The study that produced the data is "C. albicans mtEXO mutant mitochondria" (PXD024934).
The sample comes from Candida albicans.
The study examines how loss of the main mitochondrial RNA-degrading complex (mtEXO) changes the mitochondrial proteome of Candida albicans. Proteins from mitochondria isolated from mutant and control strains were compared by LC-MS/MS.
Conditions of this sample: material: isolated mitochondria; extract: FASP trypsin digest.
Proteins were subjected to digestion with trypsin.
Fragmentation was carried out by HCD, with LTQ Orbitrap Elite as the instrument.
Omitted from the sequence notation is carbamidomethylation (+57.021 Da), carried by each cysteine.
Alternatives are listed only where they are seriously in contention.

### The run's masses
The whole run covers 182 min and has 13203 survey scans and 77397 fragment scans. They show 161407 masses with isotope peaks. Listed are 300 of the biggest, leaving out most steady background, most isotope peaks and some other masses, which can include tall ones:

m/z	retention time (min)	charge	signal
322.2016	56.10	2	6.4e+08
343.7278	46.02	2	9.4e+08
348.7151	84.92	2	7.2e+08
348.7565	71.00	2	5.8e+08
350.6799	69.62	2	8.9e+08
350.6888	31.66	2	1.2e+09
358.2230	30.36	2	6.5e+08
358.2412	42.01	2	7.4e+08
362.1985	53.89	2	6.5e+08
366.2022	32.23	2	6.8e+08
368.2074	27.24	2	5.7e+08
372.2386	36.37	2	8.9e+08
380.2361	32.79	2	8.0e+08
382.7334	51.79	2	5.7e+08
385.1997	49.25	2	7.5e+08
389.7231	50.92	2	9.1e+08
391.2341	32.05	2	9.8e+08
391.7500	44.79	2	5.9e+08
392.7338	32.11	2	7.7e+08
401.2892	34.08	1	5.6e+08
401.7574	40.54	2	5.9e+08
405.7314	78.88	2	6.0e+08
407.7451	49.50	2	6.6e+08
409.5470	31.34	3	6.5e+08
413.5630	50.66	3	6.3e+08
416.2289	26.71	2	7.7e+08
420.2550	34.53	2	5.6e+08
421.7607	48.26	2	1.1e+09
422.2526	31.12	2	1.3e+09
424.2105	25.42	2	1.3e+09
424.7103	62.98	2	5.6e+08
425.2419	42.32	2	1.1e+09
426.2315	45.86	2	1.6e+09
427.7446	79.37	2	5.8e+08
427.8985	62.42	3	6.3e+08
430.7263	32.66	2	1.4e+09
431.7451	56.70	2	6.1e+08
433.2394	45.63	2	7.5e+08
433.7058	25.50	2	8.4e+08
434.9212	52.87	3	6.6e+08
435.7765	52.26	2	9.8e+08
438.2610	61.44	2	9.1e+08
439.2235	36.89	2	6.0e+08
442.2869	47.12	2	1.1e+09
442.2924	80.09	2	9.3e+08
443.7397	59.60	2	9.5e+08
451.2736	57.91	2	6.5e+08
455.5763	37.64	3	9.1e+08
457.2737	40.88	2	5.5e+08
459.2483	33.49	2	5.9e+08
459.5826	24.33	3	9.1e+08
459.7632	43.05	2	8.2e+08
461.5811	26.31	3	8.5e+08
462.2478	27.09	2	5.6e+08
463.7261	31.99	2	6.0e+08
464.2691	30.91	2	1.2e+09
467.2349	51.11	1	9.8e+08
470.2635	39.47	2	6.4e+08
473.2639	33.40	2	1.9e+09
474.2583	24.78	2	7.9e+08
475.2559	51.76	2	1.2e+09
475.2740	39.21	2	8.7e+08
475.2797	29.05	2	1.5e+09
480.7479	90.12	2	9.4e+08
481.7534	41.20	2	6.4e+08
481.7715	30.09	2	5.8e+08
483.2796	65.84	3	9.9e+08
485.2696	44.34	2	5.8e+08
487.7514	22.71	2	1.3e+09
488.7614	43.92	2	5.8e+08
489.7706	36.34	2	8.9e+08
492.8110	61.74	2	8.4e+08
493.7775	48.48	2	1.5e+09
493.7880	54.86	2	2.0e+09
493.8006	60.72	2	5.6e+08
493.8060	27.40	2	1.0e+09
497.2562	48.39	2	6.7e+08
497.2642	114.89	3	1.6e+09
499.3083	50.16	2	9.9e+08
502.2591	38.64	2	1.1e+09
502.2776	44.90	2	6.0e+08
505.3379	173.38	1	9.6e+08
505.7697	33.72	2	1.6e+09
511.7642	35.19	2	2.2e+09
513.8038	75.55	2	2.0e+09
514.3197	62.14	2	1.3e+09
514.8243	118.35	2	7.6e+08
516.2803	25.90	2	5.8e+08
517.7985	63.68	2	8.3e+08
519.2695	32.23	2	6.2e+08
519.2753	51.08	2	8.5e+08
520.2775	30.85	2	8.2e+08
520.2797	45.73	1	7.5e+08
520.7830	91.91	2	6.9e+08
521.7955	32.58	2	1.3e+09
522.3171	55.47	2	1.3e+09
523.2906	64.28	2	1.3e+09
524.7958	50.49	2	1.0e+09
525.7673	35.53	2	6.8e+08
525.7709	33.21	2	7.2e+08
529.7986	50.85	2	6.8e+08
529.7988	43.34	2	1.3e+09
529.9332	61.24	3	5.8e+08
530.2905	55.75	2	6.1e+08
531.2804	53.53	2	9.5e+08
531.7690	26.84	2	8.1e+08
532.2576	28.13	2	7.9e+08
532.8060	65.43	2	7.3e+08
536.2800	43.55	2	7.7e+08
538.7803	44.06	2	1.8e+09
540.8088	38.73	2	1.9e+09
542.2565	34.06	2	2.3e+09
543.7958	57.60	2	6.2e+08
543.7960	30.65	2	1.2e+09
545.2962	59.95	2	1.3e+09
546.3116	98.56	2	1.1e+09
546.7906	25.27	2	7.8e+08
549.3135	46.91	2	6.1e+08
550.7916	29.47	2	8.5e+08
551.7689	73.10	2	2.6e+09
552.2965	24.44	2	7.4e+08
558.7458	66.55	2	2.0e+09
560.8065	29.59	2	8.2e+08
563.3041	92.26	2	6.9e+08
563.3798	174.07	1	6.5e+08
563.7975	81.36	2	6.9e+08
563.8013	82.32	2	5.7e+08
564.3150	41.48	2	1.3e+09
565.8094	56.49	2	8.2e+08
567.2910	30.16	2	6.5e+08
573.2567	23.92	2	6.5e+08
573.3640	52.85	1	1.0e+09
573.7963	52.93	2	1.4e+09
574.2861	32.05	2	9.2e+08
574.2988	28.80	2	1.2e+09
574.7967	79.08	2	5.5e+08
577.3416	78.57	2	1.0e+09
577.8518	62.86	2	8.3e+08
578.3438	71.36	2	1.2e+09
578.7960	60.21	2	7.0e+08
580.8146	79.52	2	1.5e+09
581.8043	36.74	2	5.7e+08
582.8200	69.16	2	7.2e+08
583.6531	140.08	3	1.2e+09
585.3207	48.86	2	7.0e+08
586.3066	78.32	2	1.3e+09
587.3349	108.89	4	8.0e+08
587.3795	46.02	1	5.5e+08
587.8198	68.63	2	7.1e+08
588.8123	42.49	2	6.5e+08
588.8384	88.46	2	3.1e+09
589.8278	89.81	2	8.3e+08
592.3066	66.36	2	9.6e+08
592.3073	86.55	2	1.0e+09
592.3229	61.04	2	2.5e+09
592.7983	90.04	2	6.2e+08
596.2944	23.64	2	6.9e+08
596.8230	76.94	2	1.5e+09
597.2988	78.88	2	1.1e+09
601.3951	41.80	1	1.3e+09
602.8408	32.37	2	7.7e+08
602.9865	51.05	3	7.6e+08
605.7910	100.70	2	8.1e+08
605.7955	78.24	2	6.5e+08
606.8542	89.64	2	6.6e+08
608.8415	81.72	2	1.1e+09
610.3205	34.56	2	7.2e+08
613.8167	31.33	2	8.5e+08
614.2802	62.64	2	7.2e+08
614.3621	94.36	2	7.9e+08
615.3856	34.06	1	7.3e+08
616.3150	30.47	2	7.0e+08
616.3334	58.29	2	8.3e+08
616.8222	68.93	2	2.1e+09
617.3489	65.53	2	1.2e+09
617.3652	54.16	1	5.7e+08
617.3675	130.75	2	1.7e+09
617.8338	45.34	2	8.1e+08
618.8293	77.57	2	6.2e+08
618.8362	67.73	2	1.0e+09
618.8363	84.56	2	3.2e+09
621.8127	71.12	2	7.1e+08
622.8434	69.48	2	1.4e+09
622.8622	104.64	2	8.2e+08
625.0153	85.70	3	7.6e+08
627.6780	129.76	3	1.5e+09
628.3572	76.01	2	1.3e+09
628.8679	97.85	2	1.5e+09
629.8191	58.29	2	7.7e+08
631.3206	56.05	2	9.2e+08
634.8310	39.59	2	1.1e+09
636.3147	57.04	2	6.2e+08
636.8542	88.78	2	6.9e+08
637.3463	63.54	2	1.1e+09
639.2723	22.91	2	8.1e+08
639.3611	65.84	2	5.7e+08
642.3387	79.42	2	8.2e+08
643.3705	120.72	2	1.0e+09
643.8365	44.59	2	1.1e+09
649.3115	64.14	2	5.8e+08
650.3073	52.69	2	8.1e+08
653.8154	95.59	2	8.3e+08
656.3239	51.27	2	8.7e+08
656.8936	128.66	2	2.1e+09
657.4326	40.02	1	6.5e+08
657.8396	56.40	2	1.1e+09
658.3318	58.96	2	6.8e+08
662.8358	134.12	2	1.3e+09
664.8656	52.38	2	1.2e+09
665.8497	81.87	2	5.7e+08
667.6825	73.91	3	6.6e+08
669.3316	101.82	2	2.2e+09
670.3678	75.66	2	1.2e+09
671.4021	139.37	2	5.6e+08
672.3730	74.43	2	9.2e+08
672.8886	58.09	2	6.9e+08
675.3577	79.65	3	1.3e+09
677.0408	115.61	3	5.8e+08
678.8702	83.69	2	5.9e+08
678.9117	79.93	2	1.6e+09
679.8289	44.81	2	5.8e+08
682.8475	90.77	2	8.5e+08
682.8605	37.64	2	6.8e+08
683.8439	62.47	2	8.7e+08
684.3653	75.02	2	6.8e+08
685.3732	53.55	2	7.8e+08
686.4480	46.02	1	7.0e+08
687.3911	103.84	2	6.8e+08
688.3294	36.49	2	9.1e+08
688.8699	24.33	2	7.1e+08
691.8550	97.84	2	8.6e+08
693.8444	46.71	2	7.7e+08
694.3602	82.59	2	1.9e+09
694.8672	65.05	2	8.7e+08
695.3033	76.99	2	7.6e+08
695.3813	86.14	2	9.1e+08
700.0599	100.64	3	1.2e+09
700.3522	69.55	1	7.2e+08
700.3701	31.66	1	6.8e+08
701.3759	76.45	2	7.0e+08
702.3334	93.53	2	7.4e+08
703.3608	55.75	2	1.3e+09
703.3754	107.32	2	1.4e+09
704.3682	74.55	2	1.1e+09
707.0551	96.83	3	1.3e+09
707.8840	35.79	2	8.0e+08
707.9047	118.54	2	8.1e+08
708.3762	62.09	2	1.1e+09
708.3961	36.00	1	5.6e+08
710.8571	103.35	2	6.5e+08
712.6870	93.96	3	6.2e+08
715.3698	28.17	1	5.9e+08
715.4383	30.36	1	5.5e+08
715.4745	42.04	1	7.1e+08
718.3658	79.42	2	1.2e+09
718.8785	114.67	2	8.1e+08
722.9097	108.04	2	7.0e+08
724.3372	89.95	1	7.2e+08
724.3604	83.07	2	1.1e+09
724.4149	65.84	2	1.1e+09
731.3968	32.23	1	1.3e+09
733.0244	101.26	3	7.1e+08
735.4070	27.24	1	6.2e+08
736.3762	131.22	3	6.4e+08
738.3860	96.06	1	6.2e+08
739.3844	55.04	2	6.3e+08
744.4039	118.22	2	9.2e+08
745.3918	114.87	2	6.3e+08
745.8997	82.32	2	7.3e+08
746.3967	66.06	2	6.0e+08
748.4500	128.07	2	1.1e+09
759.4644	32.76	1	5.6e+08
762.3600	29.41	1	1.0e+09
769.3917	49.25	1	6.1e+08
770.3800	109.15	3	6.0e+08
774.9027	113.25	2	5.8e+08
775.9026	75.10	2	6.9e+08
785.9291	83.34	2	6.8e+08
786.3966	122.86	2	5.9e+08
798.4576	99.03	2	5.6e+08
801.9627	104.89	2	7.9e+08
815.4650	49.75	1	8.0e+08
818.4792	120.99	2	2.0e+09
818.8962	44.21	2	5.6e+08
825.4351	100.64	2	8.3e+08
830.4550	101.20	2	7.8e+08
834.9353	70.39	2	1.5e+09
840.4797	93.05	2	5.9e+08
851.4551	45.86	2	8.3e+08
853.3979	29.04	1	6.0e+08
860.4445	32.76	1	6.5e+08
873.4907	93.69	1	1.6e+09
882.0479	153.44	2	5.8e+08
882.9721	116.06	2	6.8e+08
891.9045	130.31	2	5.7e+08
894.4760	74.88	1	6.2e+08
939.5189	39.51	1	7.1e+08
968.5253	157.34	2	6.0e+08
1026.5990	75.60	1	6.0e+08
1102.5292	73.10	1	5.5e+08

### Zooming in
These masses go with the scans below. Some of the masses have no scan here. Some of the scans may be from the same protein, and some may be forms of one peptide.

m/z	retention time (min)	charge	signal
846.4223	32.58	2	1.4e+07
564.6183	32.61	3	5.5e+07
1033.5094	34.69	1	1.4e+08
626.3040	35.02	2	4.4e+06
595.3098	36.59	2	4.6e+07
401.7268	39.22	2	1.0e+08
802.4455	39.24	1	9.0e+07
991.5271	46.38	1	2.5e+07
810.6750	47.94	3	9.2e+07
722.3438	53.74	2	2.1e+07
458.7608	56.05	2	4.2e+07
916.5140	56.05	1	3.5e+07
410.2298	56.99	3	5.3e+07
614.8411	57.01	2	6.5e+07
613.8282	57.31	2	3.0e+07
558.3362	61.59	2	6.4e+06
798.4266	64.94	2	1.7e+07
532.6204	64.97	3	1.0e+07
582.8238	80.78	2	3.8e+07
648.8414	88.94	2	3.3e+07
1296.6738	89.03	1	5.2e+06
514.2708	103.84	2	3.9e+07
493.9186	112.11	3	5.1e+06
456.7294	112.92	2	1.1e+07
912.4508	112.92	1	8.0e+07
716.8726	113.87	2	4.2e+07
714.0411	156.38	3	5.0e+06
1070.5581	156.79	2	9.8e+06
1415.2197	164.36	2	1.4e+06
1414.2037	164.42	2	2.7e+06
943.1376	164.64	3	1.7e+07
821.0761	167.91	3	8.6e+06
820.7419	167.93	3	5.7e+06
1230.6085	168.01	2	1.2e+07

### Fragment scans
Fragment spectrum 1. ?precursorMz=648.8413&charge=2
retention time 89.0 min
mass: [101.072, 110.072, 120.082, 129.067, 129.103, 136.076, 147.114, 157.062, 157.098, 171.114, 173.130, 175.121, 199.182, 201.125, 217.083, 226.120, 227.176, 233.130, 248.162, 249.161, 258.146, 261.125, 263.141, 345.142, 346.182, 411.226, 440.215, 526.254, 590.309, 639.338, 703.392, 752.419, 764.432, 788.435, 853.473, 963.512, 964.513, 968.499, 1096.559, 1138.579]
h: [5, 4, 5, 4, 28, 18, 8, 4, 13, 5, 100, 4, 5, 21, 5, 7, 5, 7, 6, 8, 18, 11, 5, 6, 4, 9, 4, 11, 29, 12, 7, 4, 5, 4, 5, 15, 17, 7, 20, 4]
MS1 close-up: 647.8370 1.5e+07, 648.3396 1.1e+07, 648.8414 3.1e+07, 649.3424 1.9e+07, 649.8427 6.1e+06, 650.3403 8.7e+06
Peptide: SLGADTIIDYTK
Conf.: near certain
Not ruled out: none found
From: Yim1p (YIM1, Q5AHE9)
Assigned peaks: 173.13 [a2] | 129.10 [y1-H2O] | 201.13 [b2] | 1096.56 [y10] | 136.08 [Y immonium] | 258.15 [b3] | 639.34 [y5] | 526.25 [y4] | 411.23 [y3] | 147.11 [y1] | 968.50 [y8] | 248.16 [y2] | 345.14 [int(GADT)] | 171.11 [int(LG)] | 853.47 [y7] | 217.08 [int(DT)] | 227.18 [int(II)] | 199.18 [int(II-CO)] | 101.07 [int(GA-CO)] | 752.42 [y6] | 129.07 [int(GA)]

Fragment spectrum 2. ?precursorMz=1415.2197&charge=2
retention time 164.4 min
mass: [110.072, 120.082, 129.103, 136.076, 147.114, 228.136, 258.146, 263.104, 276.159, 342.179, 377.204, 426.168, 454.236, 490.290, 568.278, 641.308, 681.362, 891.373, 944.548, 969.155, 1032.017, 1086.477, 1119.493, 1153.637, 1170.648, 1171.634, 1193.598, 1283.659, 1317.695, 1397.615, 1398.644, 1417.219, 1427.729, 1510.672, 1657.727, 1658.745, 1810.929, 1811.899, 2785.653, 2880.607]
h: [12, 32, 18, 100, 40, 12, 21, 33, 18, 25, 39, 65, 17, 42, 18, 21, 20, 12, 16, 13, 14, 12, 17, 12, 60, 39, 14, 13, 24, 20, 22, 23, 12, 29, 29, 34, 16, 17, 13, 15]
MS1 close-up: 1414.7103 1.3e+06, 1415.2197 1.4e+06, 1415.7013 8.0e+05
Peptide: FDYILDSYGGHELFPEINNILTEK as its M+2 isotope
Conf.: very likely
Not ruled out: none found
From: Yim1p (YIM1, Q5AHE9)
Assigned peaks: 136.08 [Y immonium] | 426.17 [b3] | 1170.65 [y10] | 490.29 [y4] | 147.11 [y1] | 377.20 [y3] | 263.10 [b2] | 120.08 [F immonium] | 1510.67 [b13] | 1657.73 [b14] | 342.18 [int(INN)] | 1317.70 [y11] | 258.15 [y2-H2O] | 1397.62 [b12] | 681.36 [int(PEINNI)] | 276.16 [y2] | 568.28 [int(PEINN)] | 129.10 [y1-H2O] | 454.24 [int(PEIN)] | 1810.93 [y16] | 944.55 [y8] | 110.07 [H immonium] | 228.14 [int(IN)] | 1153.64 [y10-NH3]

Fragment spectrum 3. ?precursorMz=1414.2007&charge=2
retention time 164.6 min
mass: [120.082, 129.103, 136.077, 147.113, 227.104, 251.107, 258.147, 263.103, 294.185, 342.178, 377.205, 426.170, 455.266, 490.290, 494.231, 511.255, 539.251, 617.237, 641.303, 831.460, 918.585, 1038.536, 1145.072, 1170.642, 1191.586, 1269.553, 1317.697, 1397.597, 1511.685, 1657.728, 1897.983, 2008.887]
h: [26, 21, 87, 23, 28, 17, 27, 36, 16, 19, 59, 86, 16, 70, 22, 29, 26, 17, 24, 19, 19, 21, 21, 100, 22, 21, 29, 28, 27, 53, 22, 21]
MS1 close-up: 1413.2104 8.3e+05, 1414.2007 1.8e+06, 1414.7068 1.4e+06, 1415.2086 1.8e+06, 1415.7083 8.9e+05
Peptide: FDYILDSYGGHELFPEINNILTEK
Conf.: very likely
Not ruled out: none found
From: Yim1p (YIM1, Q5AHE9)
Assigned peaks: 1170.64 [y10] | 136.08 [Y immonium] | 426.17 [b3] | 490.29 [y4] | 377.21 [y3] | 1657.73 [b14] | 263.10 [b2] | 1317.70 [y11] | 511.26 [a4] | 227.10 [int(PE)] | 1397.60 [b12] | 258.15 [y2-H2O] | 539.25 [b4] | 120.08 [F immonium] | 147.11 [y1] | 1145.07 [y20^2] | 129.10 [y1-H2O] | 831.46 [y7] | 342.18 [int(INN)]

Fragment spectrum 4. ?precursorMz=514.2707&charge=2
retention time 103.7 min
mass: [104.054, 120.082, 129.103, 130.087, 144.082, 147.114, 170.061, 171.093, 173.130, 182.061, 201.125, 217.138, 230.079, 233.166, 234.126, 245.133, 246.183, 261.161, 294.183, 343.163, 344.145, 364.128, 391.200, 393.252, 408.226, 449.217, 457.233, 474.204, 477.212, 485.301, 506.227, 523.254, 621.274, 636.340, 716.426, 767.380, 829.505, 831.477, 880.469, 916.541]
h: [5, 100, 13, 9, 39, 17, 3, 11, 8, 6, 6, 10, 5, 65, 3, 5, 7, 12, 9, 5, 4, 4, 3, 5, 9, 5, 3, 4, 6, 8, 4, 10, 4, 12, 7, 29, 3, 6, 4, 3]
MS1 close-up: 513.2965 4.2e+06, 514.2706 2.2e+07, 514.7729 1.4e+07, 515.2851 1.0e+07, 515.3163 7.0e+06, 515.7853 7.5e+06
Peptide: FIMLDNFK
Conf.: near certain
Not ruled out: none found
From: Yim1p (YIM1, Q5AHE9)
Assigned peaks: 120.08 [F immonium] | 233.17 [a2] | 767.38 [y6] | 147.11 [y1] | 129.10 [y1-H2O] | 261.16 [b2] | 636.34 [y5] | 523.25 [y4] | 217.14 [int(IM-CO)] | 408.23 [y3] | 294.18 [y2] | 130.09 [y1-NH3] | 104.05 [M immonium] | 245.13 [int(IM)] | 230.08 [int(DN)] | 343.16 [int(LDN)] | 474.20 [int(MLDN)] | 506.23 [y4-NH3] | 880.47 [y7] | 391.20 [y3-NH3]

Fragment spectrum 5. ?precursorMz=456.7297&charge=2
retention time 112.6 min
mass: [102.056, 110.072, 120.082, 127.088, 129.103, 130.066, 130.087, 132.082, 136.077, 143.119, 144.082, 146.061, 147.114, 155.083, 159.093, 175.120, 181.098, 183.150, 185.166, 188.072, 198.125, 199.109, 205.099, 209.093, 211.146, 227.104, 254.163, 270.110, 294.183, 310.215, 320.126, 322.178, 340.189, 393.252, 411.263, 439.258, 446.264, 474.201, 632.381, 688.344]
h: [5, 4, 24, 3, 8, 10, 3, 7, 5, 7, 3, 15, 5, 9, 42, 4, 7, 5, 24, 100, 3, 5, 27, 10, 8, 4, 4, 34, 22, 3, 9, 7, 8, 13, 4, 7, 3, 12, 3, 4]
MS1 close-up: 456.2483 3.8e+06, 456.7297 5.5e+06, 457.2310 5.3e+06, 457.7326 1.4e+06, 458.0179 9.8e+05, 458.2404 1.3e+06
Peptide: EPLVPGDW
Conf.: near certain
Not ruled out: none found
From: NADH dehydrogenase [ubiquinone] 1 beta subcomplex subunit 9 (CAALFM_C602740WA, A0A1D8PPZ0)
Assigned peaks: 159.09 [W immonium] | 270.11 [int(PGD)] | 205.10 [y1] | 474.20 [y4] | 209.09 [b2-H2O] | 320.13 [y2] | 340.19 [b3] | 322.18 [b3-H2O] | 439.26 [b4] | 102.06 [a1] | 199.11 [a2] | 227.10 [b2] | 411.26 [a4] | 310.22 [int(PLV)]

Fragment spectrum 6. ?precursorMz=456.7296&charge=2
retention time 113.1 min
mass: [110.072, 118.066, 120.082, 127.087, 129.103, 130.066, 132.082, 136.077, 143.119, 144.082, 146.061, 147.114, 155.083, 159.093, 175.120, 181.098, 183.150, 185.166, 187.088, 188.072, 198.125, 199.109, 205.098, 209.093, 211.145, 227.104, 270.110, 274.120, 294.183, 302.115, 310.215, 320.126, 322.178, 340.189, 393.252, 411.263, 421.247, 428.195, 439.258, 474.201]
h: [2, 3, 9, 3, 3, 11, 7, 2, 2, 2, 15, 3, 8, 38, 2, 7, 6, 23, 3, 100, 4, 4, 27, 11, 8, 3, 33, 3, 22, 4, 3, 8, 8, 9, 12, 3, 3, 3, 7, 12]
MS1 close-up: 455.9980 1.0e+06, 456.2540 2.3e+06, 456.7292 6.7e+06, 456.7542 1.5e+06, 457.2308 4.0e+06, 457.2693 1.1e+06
The same precursor as scan 5. Shared peaks include that scan's b2, b3, b4, y1, y2 and y4.
Peptide: EPLVPGDW
Conf.: near certain
Not ruled out: none found
From: NADH dehydrogenase [ubiquinone] 1 beta subcomplex subunit 9 (CAALFM_C602740WA, A0A1D8PPZ0)
Assigned peaks: 159.09 [W immonium] | 270.11 [int(PGD)] | 205.10 [y1] | 474.20 [y4] | 209.09 [b2-H2O] | 340.19 [b3] | 320.13 [y2] | 322.18 [b3-H2O] | 439.26 [b4] | 302.12 [y2-H2O] | 199.11 [a2] | 227.10 [b2] | 310.22 [int(PLV)] | 421.25 [b4-H2O] | 187.09 [y1-H2O] | 411.26 [a4]

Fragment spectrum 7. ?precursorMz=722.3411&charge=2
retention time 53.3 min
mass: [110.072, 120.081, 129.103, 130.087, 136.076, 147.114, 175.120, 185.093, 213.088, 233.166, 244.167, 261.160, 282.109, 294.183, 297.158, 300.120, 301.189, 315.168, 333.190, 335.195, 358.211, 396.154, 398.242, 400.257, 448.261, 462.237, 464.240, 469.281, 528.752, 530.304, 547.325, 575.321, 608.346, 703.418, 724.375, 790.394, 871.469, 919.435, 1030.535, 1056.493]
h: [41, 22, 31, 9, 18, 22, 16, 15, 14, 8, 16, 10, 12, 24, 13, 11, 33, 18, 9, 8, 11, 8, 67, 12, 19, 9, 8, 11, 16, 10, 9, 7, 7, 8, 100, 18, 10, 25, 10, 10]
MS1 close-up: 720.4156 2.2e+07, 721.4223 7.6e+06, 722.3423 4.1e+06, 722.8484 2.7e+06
Peptide: DPSNPDSYVAPPGK
Conf.: very likely
Not ruled out: none found
From: Yim1p (YIM1, Q5AHE9)
Assigned peaks: 398.24 [y4] | 301.19 [y3] | 129.10 [y1-H2O] | 147.11 [y1] | 136.08 [Y immonium] | 185.09 [a2] | 213.09 [b2] | 282.11 [b3-H2O] | 469.28 [y5] | 300.12 [b3] | 1030.54 [y10] | 130.09 [y1-NH3] | 396.15 [b4-H2O]

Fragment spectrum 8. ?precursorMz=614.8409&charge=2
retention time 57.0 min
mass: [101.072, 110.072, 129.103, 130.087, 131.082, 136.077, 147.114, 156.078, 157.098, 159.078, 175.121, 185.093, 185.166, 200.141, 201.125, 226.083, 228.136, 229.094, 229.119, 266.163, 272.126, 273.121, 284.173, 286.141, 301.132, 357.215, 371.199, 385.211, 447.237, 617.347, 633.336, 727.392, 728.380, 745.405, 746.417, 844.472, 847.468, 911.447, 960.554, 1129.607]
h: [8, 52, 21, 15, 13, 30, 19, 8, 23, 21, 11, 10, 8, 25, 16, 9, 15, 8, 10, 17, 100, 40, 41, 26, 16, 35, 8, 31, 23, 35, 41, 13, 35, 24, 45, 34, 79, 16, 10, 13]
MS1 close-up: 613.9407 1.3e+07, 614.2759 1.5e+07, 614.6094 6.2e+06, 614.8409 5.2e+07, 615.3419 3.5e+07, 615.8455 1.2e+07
Peptide: VGDLVQGIYHK
Conf.: near certain
Not ruled out: none found
From: Yim1p (YIM1, Q5AHE9)
Assigned peaks: 272.13 [b3] | 110.07 [H immonium] | 284.17 [y2] | 617.35 [y5] | 357.22 [a4] | 728.38 [y6-NH3] | 844.47 [y7] | 385.21 [b4] | 136.08 [Y immonium] | 286.14 [int(GDL)] | 200.14 [int(VQ-CO)] | 745.41 [y6] | 447.24 [y3] | 157.10 [b2] | 129.10 [a2] | 147.11 [y1] | 266.16 [y2-H2O] | 201.13 [int(DL-CO)] | 301.13 [int(YH)] | 130.09 [y1-NH3] | 228.14 [int(VQ)] | 1129.61 [y10] | 229.12 [int(DL)] | 101.07 [Q immonium]

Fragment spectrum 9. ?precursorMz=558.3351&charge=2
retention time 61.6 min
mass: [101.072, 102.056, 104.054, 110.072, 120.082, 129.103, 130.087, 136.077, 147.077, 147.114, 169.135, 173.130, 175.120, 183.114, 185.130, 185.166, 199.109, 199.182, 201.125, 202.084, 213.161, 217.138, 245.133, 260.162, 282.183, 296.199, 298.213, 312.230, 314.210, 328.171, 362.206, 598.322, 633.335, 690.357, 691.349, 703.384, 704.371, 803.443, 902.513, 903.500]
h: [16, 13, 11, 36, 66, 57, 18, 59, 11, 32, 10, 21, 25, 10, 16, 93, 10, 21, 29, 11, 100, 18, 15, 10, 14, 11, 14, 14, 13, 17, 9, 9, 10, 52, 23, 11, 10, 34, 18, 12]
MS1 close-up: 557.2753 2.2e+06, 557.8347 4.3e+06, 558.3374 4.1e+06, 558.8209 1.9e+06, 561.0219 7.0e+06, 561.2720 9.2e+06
Peptide: VLVIGGGTSVGR as its M+1 isotope
Conf.: very likely
Not ruled out: none found
From: Yim1p (YIM1, Q5AHE9)
Assigned peaks: 213.16 [b2] | 185.17 [a2] | 690.36 [y8] | 803.44 [y9] | 175.12 [y1] | 902.51 [y10] | 312.23 [b3] | 633.34 [y7]

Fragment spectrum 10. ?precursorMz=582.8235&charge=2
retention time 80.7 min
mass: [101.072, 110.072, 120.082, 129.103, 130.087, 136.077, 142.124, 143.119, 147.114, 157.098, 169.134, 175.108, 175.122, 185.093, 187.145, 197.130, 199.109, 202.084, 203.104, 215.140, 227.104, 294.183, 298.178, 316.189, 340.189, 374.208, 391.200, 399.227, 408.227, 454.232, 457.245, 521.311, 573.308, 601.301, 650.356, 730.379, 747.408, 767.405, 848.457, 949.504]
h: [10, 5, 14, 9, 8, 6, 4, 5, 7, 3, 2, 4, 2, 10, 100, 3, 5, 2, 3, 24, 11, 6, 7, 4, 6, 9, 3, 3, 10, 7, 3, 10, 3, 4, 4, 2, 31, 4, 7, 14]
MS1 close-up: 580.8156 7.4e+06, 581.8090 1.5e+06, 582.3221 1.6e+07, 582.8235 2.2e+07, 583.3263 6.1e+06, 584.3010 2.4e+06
Peptide: TLTTPELNFK as its M+1 isotope
Conf.: near certain
Not ruled out: none found
From: Yim1p (YIM1, Q5AHE9)
Assigned peaks: 187.15 [a2] | 747.41 [y6] | 215.14 [b2] | 949.50 [y8] | 120.08 [F immonium] | 227.10 [int(PE)] | 408.23 [y3] | 521.31 [y4] | 185.09 [int(TT-H2O)] | 374.21 [y6^2] | 129.10 [y1-H2O] | 130.09 [y1-NH3] | 454.23 [int(PELN)] | 848.46 [y7] | 298.18 [b3-H2O] | 147.11 [y1] | 294.18 [y2] | 340.19 [int(PEL)] | 199.11 [int(TP)] | 175.11 [int(TT-CO)] | 601.30 [int(PELNF)] | 650.36 [y5] | 316.19 [b3] | 391.20 [y3-NH3] | 399.23 [b4-H2O] | 203.10 [int(TT)] | 197.13 [b2-H2O] | 730.38 [y6-NH3]

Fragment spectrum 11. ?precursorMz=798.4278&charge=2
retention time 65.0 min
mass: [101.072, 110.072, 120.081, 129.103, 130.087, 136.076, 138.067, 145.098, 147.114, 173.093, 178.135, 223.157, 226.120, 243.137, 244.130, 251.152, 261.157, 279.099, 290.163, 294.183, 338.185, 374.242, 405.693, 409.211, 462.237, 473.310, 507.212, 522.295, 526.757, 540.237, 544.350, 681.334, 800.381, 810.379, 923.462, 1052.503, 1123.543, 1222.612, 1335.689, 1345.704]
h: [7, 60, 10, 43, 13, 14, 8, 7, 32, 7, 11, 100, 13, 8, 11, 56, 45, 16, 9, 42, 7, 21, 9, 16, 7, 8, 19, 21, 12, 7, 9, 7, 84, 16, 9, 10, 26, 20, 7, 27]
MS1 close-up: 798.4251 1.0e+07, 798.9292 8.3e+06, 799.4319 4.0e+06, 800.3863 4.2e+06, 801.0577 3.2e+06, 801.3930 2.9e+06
Peptide: HISSQQELEAVINK
Conf.: near certain
Not ruled out: none found
From: NADH dehydrogenase [ubiquinone] 1 beta subcomplex subunit 9 (CAALFM_C602740WA, A0A1D8PPZ0)
Assigned peaks: 223.16 [a2] | 110.07 [H immonium] | 251.15 [b2] | 261.16 [y2] | 129.10 [y1-H2O] | 147.11 [y1] | 1345.70 [y12] | 1123.54 [b10] | 522.30 [y9^2] | 374.24 [y3] | 1222.61 [b11] | 810.38 [b7] | 130.09 [y1-NH3] | 526.76 [b9^2] | 244.13 [y2-NH3] | 1052.50 [b9] | 544.35 [y5] | 923.46 [b8] | 405.69 [b7^2] | 473.31 [y4] | 243.14 [int(EL)] | 101.07 [Q immonium] | 1335.69 [b12] | 462.24 [b8^2] | 338.19 [b3] | 681.33 [b6]

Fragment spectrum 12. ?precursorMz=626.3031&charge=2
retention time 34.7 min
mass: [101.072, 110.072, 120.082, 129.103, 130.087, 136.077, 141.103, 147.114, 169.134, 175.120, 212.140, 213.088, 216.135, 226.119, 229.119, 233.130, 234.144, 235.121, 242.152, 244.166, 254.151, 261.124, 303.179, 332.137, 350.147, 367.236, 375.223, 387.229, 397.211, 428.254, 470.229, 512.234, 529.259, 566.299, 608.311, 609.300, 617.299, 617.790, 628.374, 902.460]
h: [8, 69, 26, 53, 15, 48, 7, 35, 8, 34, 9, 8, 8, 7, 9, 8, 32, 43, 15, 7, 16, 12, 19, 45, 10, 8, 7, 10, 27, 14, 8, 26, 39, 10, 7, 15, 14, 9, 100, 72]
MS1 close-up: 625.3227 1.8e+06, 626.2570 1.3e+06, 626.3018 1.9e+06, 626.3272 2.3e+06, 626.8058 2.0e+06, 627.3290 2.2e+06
Peptide: HPDPYIPPCR
Conf.: toss-up
Not ruled out: none found
From: NADH dehydrogenase [ubiquinone] 1 beta subcomplex subunit 9 (CAALFM_C602740WA, A0A1D8PPZ0), if the peptide is right
Assigned peaks: 902.46 [y7] | 110.07 [H immonium] | 136.08 [Y immonium] | 332.14 [b3-H2O] | 235.12 [b2] | 529.26 [y4] | 175.12 [y1] | 512.23 [y4-NH3] | 617.30 [prec-H2O^2] | 261.12 [int(PY)] | 350.15 [b3] | 617.79 [prec-NH3^2] | 213.09 [int(PD)] | 233.13 [int(PY-CO)]

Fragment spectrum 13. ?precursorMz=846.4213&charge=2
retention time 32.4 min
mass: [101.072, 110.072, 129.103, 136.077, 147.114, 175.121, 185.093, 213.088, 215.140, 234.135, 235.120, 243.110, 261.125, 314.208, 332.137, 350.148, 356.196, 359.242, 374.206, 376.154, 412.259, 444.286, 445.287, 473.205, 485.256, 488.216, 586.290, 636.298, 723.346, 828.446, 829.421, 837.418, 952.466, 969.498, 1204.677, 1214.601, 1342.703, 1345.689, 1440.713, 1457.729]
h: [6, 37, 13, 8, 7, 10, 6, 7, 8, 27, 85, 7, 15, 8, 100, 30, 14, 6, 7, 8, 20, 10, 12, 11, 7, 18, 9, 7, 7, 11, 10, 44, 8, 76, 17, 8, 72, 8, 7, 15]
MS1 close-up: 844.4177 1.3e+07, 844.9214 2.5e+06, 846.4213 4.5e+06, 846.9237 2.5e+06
Peptide: HPDPYIPPCRPGGTK
Conf.: very likely
Not ruled out: none found
From: NADH dehydrogenase [ubiquinone] 1 beta subcomplex subunit 9 (CAALFM_C602740WA, A0A1D8PPZ0)
Assigned peaks: 332.14 [b3-H2O] | 235.12 [b2] | 969.50 [y9] | 1342.70 [y12] | 837.42 [prec-H2O^2] | 110.07 [H immonium] | 350.15 [b3] | 1457.73 [y13] | 261.13 [int(PY)] | 129.10 [y1-H2O] | 473.21 [int(PDPY)] | 586.29 [int(PDPYI)] | 136.08 [Y immonium] | 376.15 [int(DPY)] | 952.47 [y9-NH3] | 1440.71 [y13-NH3] | 147.11 [y1] | 723.35 [b6] | 213.09 [int(PD)] | 485.26 [y9^2] | 185.09 [int(PD-CO)]

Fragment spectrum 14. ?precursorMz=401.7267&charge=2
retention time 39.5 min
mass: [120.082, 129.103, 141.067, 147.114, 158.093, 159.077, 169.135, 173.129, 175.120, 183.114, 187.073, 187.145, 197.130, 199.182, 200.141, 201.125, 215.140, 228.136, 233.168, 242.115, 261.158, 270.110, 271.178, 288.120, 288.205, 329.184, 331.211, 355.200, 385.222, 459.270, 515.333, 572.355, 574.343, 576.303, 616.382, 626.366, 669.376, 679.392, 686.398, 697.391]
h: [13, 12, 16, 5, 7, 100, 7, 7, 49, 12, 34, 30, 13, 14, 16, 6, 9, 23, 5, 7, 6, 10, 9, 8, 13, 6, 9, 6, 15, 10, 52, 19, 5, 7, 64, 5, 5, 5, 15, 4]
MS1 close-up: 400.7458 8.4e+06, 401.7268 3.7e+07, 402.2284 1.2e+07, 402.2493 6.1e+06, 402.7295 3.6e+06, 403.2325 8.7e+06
Peptide: DATINIR
Conf.: very likely
Not ruled out: none found
From: NADH dehydrogenase [ubiquinone] 1 beta subcomplex subunit 9 (CAALFM_C602740WA, A0A1D8PPZ0)
Assigned peaks: 159.08 [a2] | 616.38 [y5] | 515.33 [y4] | 175.12 [y1] | 187.07 [b2] | 187.15 [int(TI-CO)] | 228.14 [int(IN)] | 200.14 [int(IN-CO)] | 385.22 [y3-NH3] | 197.13 [int(TI-H2O)] | 288.21 [y2] | 270.11 [b3-H2O] | 271.18 [y2-NH3] | 215.14 [int(TI)] | 288.12 [b3] | 158.09 [y1-NH3] | 329.18 [int(TIN)]

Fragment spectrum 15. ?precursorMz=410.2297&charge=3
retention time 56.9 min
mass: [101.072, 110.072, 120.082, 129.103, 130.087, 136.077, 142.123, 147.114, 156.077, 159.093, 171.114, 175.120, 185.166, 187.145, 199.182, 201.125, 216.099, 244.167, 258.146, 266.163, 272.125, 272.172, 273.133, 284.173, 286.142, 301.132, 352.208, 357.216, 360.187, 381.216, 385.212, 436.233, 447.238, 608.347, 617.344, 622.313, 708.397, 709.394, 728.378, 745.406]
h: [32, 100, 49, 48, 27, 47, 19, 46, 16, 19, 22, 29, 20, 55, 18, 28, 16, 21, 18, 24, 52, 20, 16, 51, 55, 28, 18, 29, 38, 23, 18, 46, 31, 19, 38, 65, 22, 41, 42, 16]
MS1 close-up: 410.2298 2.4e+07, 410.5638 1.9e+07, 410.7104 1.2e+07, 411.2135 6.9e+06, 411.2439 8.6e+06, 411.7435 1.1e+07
Same neutral mass as scan 8, in a different charge state and at about the same time. Shared peaks include scan 8's b3, b4, y1, y2, y3, y5 and y6.
Peptide: VGDLVQGIYHK
Conf.: near certain
Not ruled out: none found
From: Yim1p (YIM1, Q5AHE9)
Assigned peaks: 110.07 [H immonium] | 286.14 [int(GDL)] | 272.13 [b3] | 284.17 [y2] | 129.10 [a2] | 136.08 [Y immonium] | 147.11 [y1] | 728.38 [y6-NH3] | 617.34 [y5] | 101.07 [Q immonium] | 447.24 [y3] | 357.22 [a4] | 130.09 [y1-NH3] | 266.16 [y2-H2O] | 385.21 [b4] | 745.41 [y6]

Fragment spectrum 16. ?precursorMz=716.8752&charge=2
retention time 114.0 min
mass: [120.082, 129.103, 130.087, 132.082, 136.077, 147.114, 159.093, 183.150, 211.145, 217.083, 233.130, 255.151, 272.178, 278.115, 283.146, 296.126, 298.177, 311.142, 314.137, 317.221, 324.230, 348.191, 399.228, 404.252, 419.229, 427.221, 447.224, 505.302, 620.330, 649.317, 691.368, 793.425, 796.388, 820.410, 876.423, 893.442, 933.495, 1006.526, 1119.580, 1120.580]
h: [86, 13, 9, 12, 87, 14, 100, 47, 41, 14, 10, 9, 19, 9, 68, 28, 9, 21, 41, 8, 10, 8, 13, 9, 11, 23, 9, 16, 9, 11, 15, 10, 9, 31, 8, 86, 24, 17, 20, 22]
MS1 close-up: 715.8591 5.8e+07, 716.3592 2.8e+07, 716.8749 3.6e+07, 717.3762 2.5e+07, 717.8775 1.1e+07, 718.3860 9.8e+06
Peptide: (+42.01)-SSPILPFTEANSK
Conf.: near certain
Not ruled out: none found
From: NADH dehydrogenase [ubiquinone] 1 beta subcomplex subunit 9 (CAALFM_C602740WA, A0A1D8PPZ0)
Assigned peaks: 120.08 [F immonium] | 893.44 [y8] | 314.14 [b3] | 296.13 [b3-H2O] | 427.22 [b4] | 1006.53 [y9] | 147.11 [y1] | 217.08 [b2] | 129.10 [y1-H2O] | 399.23 [a4] | 649.32 [y6] | 419.23 [y4] | 324.23 [int(PIL)] | 796.39 [y7] | 447.22 [y8^2] | 298.18 [int(SPI)] | 130.09 [y1-NH3] | 348.19 [y3] | 876.42 [y8-NH3]
Another precursor seems to contribute: FYWLEADTSGIK [z=2] - 311.14 [b2] | 317.22 [y3] | 404.25 [y4] | 505.30 [y5] | 620.33 [y6] | 691.37 [y7] | 820.41 [y8] | 933.50 [y9] | 1119.58 [y10]

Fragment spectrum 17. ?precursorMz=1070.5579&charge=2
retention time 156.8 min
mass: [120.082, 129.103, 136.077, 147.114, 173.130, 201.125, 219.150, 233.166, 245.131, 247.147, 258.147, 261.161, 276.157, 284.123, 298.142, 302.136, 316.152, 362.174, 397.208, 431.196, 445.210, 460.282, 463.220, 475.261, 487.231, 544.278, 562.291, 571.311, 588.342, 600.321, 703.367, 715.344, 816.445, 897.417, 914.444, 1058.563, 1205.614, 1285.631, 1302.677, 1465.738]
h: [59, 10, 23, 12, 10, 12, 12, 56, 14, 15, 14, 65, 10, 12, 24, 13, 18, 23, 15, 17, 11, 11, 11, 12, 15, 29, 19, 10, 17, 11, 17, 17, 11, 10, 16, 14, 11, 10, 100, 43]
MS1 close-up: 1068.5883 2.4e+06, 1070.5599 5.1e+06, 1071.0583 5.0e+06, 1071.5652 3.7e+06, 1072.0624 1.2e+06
Peptide: IFVDSIYPFNQLDQAIEK
Conf.: near certain
Not ruled out: none found
From: Yim1p (YIM1, Q5AHE9)
Assigned peaks: 1302.68 [y11] | 261.16 [b2] | 120.08 [F immonium] | 233.17 [a2] | 1465.74 [y12] | 544.28 [b5-H2O] | 298.14 [int(DSI-H2O)] | 136.08 [Y immonium] | 362.17 [int(FVD)] | 562.29 [b5] | 316.15 [int(DSI)] | 703.37 [y6] | 715.34 [int(PFNQLD)] | 588.34 [y5] | 247.15 [int(FV)] | 487.23 [int(PFNQ)] | 1058.56 [y9] | 245.13 [int(PF)] | 258.15 [y2-H2O] | 302.14 [int(VDS)] | 219.15 [int(FV-CO)] | 201.13 [int(SI)] | 147.11 [y1] | 475.26 [b4] | 600.32 [int(PFNQL)] | 460.28 [y4] | 816.45 [y7] | 1205.61 [y10] | 173.13 [int(SI-CO)] | 129.10 [y1-H2O] | 1285.63 [y11-NH3] | 571.31 [y5-NH3] | 276.16 [y2]

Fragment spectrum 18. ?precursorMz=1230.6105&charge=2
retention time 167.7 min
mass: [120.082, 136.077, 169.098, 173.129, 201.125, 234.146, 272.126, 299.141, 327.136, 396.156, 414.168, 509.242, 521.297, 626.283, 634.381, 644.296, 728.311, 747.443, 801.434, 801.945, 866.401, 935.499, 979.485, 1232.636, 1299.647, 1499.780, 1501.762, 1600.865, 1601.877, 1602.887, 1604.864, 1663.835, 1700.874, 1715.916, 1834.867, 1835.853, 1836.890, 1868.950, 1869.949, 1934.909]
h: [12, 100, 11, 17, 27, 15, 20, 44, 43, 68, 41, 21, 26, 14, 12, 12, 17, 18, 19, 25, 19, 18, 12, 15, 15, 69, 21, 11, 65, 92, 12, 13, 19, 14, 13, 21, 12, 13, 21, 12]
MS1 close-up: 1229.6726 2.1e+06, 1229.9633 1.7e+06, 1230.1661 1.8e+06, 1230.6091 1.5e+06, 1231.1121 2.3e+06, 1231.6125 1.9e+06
Peptide: YYSIVGDYPGSSFYNLISTVSK
Conf.: very likely
Not ruled out: none found
From: Yim1p (YIM1, Q5AHE9)
Assigned peaks: 136.08 [Y immonium] | 1499.78 [y14] | 396.16 [b3-H2O] | 299.14 [a2] | 327.14 [b2] | 414.17 [b3] | 201.13 [int(SI)] | 521.30 [y5] | 509.24 [b4-H2O] | 272.13 [int(VGD)] | 173.13 [int(SI-CO)] | 234.15 [y2] | 634.38 [y6] | 120.08 [F immonium]

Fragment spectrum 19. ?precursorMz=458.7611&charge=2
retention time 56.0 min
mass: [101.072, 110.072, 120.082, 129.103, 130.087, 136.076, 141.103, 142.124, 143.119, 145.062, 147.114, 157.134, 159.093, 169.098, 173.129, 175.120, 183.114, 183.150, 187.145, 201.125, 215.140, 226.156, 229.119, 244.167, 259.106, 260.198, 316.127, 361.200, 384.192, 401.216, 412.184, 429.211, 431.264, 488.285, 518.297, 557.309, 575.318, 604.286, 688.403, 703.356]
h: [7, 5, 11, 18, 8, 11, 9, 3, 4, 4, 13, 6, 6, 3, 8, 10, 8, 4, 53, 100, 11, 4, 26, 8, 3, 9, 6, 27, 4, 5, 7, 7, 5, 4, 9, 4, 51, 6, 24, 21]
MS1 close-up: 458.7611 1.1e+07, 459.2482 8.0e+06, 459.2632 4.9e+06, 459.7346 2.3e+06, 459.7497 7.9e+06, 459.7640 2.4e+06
Peptide: DLIGSGNLK
Conf.: near certain
Not ruled out: none found
From: Yim1p (YIM1, Q5AHE9)
Assigned peaks: 201.13 [a2] | 575.32 [y6] | 229.12 [b2] | 688.40 [y7] | 129.10 [y1-H2O] | 147.11 [y1] | 260.20 [y2] | 518.30 [y5] | 130.09 [y1-NH3] | 316.13 [int(GSGN)] | 431.26 [y4] | 557.31 [y6-H2O] | 145.06 [int(GS)] | 259.11 [int(SGN)]

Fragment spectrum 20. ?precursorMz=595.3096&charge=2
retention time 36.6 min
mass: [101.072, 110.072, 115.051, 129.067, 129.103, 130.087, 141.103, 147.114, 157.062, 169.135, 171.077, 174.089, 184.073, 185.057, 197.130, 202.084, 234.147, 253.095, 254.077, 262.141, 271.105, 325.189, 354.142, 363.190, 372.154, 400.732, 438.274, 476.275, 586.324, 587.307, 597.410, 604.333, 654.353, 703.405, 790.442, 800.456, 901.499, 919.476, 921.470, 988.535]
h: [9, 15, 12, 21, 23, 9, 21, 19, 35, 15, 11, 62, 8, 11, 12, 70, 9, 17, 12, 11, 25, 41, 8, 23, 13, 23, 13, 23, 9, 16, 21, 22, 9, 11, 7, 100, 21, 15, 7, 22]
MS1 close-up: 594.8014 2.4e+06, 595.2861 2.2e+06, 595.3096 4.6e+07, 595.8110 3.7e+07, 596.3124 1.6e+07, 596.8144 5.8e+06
Peptide: NSSTPVQLTDK
Conf.: near certain
Not ruled out: none found
From: Yim1p (YIM1, Q5AHE9)
Assigned peaks: 800.46 [y7] | 202.08 [b2] | 174.09 [a2] | 325.19 [int(PVQ)] | 271.11 [b3-H2O] | 129.10 [y1-H2O] | 363.19 [y3] | 400.73 [y7^2] | 476.28 [y4] | 604.33 [y5] | 988.54 [y9] | 901.50 [y8] | 147.11 [y1] | 587.31 [y5-NH3] | 169.14 [int(PV-CO)] | 438.27 [int(PVQL)] | 372.15 [b4-H2O] | 197.13 [int(PV)] | 703.41 [y6] | 185.06 [b2-NH3] | 262.14 [y2] | 586.32 [y5-H2O] | 130.09 [y1-NH3] | 654.35 [int(PVQLTD)] | 101.07 [Q immonium] | 184.07 [b2-H2O]

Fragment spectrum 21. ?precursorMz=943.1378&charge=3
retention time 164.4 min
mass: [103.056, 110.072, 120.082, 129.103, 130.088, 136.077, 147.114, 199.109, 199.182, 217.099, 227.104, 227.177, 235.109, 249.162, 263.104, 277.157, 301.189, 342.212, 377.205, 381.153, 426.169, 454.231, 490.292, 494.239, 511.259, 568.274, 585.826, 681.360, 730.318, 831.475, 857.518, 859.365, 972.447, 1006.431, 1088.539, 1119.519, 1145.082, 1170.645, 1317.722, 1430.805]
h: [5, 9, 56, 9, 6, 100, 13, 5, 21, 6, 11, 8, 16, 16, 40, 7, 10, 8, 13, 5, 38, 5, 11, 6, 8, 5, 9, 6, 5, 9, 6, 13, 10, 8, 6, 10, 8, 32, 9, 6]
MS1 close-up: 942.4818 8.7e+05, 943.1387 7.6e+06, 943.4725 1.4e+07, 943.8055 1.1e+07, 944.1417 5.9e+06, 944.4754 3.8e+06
Same neutral mass as scan 3, at another charge and at about the same time. The peaks in common include that scan's b2, b3, y1, y3, y4, y10, y11 and y20^2.
Peptide: FDYILDSYGGHELFPEINNILTEK
Conf.: very likely
Not ruled out: none found
From: Yim1p (YIM1, Q5AHE9)
Assigned peaks: 136.08 [Y immonium] | 120.08 [F immonium] | 263.10 [b2] | 426.17 [b3] | 1170.65 [y10] | 199.18 [int(IL-CO)] | 249.16 [int(YI-CO)] | 235.11 [a2] | 377.21 [y3] | 147.11 [y1] | 490.29 [y4] | 227.10 [int(PE)] | 1317.72 [y11] | 129.10 [y1-H2O] | 585.83 [y10^2] | 110.07 [H immonium] | 227.18 [int(IL)] | 1145.08 [y20^2] | 277.16 [int(YI)] | 1088.54 [y19^2] | 130.09 [y1-NH3] | 681.36 [int(PEINNI)] | 1430.81 [y12] | 381.15 [int(GGHE)] | 568.27 [int(PEINN)] | 199.11 [int(PE-CO)] | 454.23 [int(PEIN)]

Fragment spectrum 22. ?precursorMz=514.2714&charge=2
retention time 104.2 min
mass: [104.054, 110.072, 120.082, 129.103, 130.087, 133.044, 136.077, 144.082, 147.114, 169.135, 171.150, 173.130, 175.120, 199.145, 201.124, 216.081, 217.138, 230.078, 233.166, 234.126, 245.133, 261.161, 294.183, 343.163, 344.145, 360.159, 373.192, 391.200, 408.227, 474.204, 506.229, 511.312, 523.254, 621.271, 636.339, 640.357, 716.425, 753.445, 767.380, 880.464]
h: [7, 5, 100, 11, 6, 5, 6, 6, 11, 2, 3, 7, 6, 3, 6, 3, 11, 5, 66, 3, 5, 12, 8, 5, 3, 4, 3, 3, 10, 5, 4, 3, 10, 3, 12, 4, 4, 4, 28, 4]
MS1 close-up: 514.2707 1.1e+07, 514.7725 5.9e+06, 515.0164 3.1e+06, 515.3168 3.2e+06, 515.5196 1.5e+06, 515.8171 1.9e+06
The same precursor as scan 4. Recurring here: scan 4's b2, y1, y2, y3, y4, y5, y6 and y7.
Peptide: FIMLDNFK
Conf.: near certain
Not ruled out: none found
From: Yim1p (YIM1, Q5AHE9)
Assigned peaks: 120.08 [F immonium] | 233.17 [a2] | 767.38 [y6] | 261.16 [b2] | 636.34 [y5] | 129.10 [y1-H2O] | 147.11 [y1] | 217.14 [int(IM-CO)] | 523.25 [y4] | 408.23 [y3] | 294.18 [y2] | 104.05 [M immonium] | 130.09 [y1-NH3] | 245.13 [int(IM)] | 230.08 [int(DN)] | 343.16 [int(LDN)] | 474.20 [int(MLDN)] | 360.16 [int(MLD)] | 506.23 [y4-NH3] | 880.46 [y7] | 391.20 [y3-NH3]

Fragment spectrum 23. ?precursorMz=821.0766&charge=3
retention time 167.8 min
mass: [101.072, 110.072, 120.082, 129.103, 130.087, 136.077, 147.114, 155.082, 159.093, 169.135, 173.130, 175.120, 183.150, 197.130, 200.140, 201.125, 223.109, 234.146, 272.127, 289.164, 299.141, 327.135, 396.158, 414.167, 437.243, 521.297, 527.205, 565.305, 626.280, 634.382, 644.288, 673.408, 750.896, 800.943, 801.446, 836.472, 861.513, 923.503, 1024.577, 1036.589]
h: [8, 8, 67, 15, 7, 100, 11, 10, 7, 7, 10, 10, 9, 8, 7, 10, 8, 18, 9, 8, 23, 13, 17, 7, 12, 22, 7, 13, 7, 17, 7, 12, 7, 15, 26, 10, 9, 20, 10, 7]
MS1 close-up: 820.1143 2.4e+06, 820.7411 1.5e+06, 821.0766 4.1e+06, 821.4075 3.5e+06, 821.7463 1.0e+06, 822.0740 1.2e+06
Peptide: YYSIVGDYPGSSFYNLISTVSK as its M+1 isotope
Conf.: very likely
Not ruled out: none found
From: Yim1p (YIM1, Q5AHE9)
Assigned peaks: 136.08 [Y immonium] | 120.08 [F immonium] | 299.14 [a2] | 521.30 [y5] | 234.15 [y2] | 634.38 [y6] | 396.16 [b3-H2O] | 129.10 [y1-H2O] | 327.14 [b2] | 147.11 [y1] | 201.13 [int(SI)] | 173.13 [int(SI-CO)] | 1024.58 [y9] | 155.08 [int(PG)] | 272.13 [int(VGD)] | 861.51 [y8] | 414.17 [b3] | 130.09 [y1-NH3]

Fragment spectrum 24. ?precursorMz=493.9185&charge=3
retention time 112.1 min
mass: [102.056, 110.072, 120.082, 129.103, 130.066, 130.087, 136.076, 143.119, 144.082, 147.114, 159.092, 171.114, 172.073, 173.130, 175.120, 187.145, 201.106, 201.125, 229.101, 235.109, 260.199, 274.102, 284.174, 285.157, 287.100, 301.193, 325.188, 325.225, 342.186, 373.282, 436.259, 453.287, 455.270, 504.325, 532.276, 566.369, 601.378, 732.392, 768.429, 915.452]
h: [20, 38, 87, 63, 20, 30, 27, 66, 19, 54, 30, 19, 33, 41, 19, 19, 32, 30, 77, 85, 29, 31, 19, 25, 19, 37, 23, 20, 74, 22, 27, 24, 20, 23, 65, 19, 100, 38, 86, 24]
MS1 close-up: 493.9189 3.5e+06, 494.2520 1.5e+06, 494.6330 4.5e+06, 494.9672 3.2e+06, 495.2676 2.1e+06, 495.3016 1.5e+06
Peptide: DFSGEVLSIGDNVK
Conf.: toss-up
Not ruled out: none found
From: Yim1p (YIM1, Q5AHE9), if the peptide is right
Assigned peaks: 120.08 [F immonium] | 235.11 [a2] | 532.28 [y5] | 129.10 [y1-H2O] | 147.11 [y1] | 732.39 [y7] | 274.10 [int(SGE)] | 130.09 [y1-NH3] | 102.06 [E immonium] | 287.10 [int(GDN)]
Another precursor seems to contribute: KPVQLSDIPMLLK [z=3] - 260.20 [y2] | 325.23 [b3] | 373.28 [y3] | 504.33 [y4] | 566.37 [b5] | 601.38 [y5] | 768.43 [b7]

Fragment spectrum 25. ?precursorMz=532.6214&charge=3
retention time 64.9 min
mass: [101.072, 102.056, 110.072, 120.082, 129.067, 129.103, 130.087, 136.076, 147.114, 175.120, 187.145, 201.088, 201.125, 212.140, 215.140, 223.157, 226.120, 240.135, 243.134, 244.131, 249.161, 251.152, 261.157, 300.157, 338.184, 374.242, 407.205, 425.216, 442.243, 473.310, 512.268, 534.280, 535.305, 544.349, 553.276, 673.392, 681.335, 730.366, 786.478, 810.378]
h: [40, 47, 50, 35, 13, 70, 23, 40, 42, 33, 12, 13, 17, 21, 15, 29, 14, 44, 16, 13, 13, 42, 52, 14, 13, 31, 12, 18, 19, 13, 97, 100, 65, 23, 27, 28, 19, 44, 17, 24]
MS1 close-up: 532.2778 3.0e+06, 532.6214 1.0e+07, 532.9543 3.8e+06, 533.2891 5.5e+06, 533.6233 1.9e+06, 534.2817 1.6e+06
The same neutral mass as scan 11, in a different charge state and at about the same time. Recurring here: that scan's b3, b6, b7, y1, y2, y3, y4 and y5.
Peptide: HISSQQELEAVINK
Conf.: near certain
Not ruled out: none found
From: NADH dehydrogenase [ubiquinone] 1 beta subcomplex subunit 9 (CAALFM_C602740WA, A0A1D8PPZ0)
Assigned peaks: 129.10 [y1-H2O] | 261.16 [y2] | 110.07 [H immonium] | 102.06 [E immonium] | 251.15 [b2] | 147.11 [y1] | 101.07 [Q immonium] | 374.24 [y3] | 223.16 [a2] | 673.39 [y6] | 553.28 [b5] | 810.38 [b7] | 544.35 [y5] | 130.09 [y1-NH3] | 681.34 [b6] | 425.22 [b4] | 786.48 [y7] | 300.16 [int(EAV)] | 338.18 [b3] | 244.13 [y2-NH3] | 473.31 [y4] | 407.21 [b4-H2O]

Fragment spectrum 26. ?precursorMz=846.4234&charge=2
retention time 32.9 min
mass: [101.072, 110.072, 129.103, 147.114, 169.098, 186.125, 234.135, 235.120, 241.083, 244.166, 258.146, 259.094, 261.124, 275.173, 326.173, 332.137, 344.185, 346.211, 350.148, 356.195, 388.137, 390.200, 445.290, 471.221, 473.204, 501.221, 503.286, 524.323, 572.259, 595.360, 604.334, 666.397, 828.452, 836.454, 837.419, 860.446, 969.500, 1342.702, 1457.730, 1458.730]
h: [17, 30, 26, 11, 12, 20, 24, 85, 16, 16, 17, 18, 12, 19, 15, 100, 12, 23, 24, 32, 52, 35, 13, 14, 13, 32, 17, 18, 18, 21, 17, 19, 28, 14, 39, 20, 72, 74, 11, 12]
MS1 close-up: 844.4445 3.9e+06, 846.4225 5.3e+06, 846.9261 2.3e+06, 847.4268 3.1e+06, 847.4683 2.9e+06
Same precursor as scan 13. Recurring here: scan 13's b2, b3, y1, y9, y12 and y13.
Peptide: HPDPYIPPCRPGGTK
Conf.: very likely
Not ruled out: none found
From: NADH dehydrogenase [ubiquinone] 1 beta subcomplex subunit 9 (CAALFM_C602740WA, A0A1D8PPZ0)
Assigned peaks: 332.14 [b3-H2O] | 235.12 [b2] | 1342.70 [y12] | 969.50 [y9] | 837.42 [prec-H2O^2] | 110.07 [H immonium] | 129.10 [y1-H2O] | 350.15 [b3] | 473.20 [int(PDPY)] | 261.12 [int(PY)] | 1458.73 [y13 M+1] | 147.11 [y1] | 1457.73 [y13]

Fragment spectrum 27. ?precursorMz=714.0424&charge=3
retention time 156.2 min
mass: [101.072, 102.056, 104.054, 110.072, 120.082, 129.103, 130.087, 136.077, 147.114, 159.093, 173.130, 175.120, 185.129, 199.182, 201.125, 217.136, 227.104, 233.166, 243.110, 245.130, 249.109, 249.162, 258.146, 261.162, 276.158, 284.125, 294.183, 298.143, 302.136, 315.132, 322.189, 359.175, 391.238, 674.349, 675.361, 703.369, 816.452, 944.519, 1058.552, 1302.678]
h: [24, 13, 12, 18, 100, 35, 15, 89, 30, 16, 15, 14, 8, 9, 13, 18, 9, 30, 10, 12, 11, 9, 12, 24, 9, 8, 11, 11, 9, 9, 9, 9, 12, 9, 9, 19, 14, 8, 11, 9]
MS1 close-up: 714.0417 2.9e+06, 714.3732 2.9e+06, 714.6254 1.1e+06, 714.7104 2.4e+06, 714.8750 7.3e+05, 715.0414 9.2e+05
The same neutral mass as scan 17, in a different charge state. Recurring here: scan 17's b2, y1, y2, y6, y7, y9 and y11.
Peptide: IFVDSIYPFNQLDQAIEK
Conf.: near certain
Not ruled out: none found
From: Yim1p (YIM1, Q5AHE9)
Assigned peaks: 120.08 [F immonium] | 136.08 [Y immonium] | 129.10 [y1-H2O] | 233.17 [a2] | 147.11 [y1] | 261.16 [b2] | 101.07 [Q immonium] | 703.37 [y6] | 217.14 [int(PF-CO)] | 130.09 [y1-NH3] | 173.13 [int(SI-CO)] | 816.45 [y7] | 102.06 [E immonium] | 201.13 [int(SI)] | 258.15 [y2-H2O] | 245.13 [int(PF)] | 1058.55 [y9] | 243.11 [int(NQ)] | 359.18 [int(PFN)] | 1302.68 [y11] | 276.16 [y2] | 302.14 [int(VDS)] | 315.13 [int(DQA)] | 284.13 [int(VDS-H2O)] | 944.52 [y8] | 185.13 [int(AI)]

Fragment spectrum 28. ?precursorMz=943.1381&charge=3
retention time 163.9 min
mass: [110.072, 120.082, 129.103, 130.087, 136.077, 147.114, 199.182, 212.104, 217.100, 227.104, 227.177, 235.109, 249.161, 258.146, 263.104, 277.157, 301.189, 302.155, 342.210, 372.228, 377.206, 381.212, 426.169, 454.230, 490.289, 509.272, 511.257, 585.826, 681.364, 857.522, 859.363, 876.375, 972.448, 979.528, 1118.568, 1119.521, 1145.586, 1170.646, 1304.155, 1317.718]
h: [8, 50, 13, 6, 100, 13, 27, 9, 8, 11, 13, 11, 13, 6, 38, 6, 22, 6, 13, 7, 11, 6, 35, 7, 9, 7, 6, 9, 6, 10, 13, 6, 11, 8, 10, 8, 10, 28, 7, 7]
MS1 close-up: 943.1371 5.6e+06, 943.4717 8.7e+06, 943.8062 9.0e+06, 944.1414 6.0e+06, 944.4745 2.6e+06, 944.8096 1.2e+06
The same precursor as scan 21. The peaks in common include scan 21's b2, b3, y1, y3, y4, y10, y10^2 and y11.
Peptide: FDYILDSYGGHELFPEINNILTEK
Conf.: very likely
Not ruled out: none found
From: Yim1p (YIM1, Q5AHE9)
Assigned peaks: 136.08 [Y immonium] | 120.08 [F immonium] | 263.10 [b2] | 426.17 [b3] | 1170.65 [y10] | 199.18 [int(IL-CO)] | 147.11 [y1] | 227.18 [int(IL)] | 249.16 [int(YI-CO)] | 129.10 [y1-H2O] | 377.21 [y3] | 235.11 [a2] | 227.10 [int(PE)] | 585.83 [y10^2] | 490.29 [y4] | 110.07 [H immonium] | 1317.72 [y11] | 454.23 [int(PEIN)] | 130.09 [y1-NH3] | 277.16 [int(YI)] | 258.15 [y2-H2O] | 681.36 [int(PEINNI)]

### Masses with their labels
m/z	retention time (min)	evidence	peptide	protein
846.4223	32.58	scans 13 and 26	HPDPYIPPCRPGGTK	NADH dehydrogenase [ubiquinone] 1 beta subcomplex subunit 9 (A0A1D8PPZ0)
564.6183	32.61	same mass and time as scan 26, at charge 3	HPDPYIPPCRPGGTK	NADH dehydrogenase [ubiquinone] 1 beta subcomplex subunit 9 (A0A1D8PPZ0)
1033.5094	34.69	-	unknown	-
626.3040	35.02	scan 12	HPDPYIPPCR (uncertain)	NADH dehydrogenase [ubiquinone] 1 beta subcomplex subunit 9 (A0A1D8PPZ0), if the peptide is right
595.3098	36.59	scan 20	NSSTPVQLTDK	YIM1
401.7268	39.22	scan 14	DATINIR	NADH dehydrogenase [ubiquinone] 1 beta subcomplex subunit 9 (A0A1D8PPZ0)
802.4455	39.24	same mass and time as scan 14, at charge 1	DATINIR	NADH dehydrogenase [ubiquinone] 1 beta subcomplex subunit 9 (A0A1D8PPZ0)
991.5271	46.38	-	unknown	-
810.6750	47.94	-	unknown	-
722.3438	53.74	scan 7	DPSNPDSYVAPPGK	YIM1
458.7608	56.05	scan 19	DLIGSGNLK	YIM1
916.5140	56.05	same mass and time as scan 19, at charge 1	DLIGSGNLK	YIM1
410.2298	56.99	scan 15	VGDLVQGIYHK	YIM1
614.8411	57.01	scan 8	VGDLVQGIYHK	YIM1
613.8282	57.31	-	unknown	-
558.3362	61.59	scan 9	VLVIGGGTSVGR as its M+1 isotope	YIM1
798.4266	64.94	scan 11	HISSQQELEAVINK	NADH dehydrogenase [ubiquinone] 1 beta subcomplex subunit 9 (A0A1D8PPZ0)
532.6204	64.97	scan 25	HISSQQELEAVINK	NADH dehydrogenase [ubiquinone] 1 beta subcomplex subunit 9 (A0A1D8PPZ0)
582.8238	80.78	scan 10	TLTTPELNFK as its M+1 isotope	YIM1
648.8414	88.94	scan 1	SLGADTIIDYTK	YIM1
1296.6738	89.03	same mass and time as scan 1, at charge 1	SLGADTIIDYTK	YIM1
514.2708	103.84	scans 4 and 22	FIMLDNFK	YIM1
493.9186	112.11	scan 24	DFSGEVLSIGDNVK (uncertain)	YIM1, if the peptide is right
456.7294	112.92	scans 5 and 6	EPLVPGDW	NADH dehydrogenase [ubiquinone] 1 beta subcomplex subunit 9 (A0A1D8PPZ0)
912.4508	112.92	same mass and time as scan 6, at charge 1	EPLVPGDW	NADH dehydrogenase [ubiquinone] 1 beta subcomplex subunit 9 (A0A1D8PPZ0)
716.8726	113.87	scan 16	(+42.01)-SSPILPFTEANSK	NADH dehydrogenase [ubiquinone] 1 beta subcomplex subunit 9 (A0A1D8PPZ0)
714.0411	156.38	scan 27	IFVDSIYPFNQLDQAIEK	YIM1
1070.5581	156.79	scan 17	IFVDSIYPFNQLDQAIEK	YIM1
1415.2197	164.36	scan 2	FDYILDSYGGHELFPEINNILTEK as its M+2 isotope	YIM1
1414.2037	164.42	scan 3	FDYILDSYGGHELFPEINNILTEK	YIM1
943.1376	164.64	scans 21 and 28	FDYILDSYGGHELFPEINNILTEK	YIM1
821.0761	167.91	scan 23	YYSIVGDYPGSSFYNLISTVSK as its M+1 isotope	YIM1
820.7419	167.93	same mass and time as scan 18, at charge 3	YYSIVGDYPGSSFYNLISTVSK	YIM1
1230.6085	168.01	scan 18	YYSIVGDYPGSSFYNLISTVSK	YIM1

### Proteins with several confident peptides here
- Scans 1, 2, 3, 4, 7, 8, 9, 10, 15, 17, 18, 19, 20, 21, 22, 23, 27 and 28: 11 peptides of Yim1p (YIM1, Q5AHE9). These scans cover residues 2-11, 17-27, 34-47, 103-113, 169-180, 208-219, 237-260, 264-285, 304-311 and 319-345 of its 362 residues. Scan 24 may belong here too.
- Scans 5, 6, 11, 13, 14, 16, 25 and 26: 5 peptides of NADH dehydrogenase [ubiquinone] 1 beta subcomplex subunit 9 (CAALFM_C602740WA, A0A1D8PPZ0). These scans cover residues 2-14, 39-45, 53-66, 76-90 and 100-107 of its 107 residues. Scan 12 may belong here too.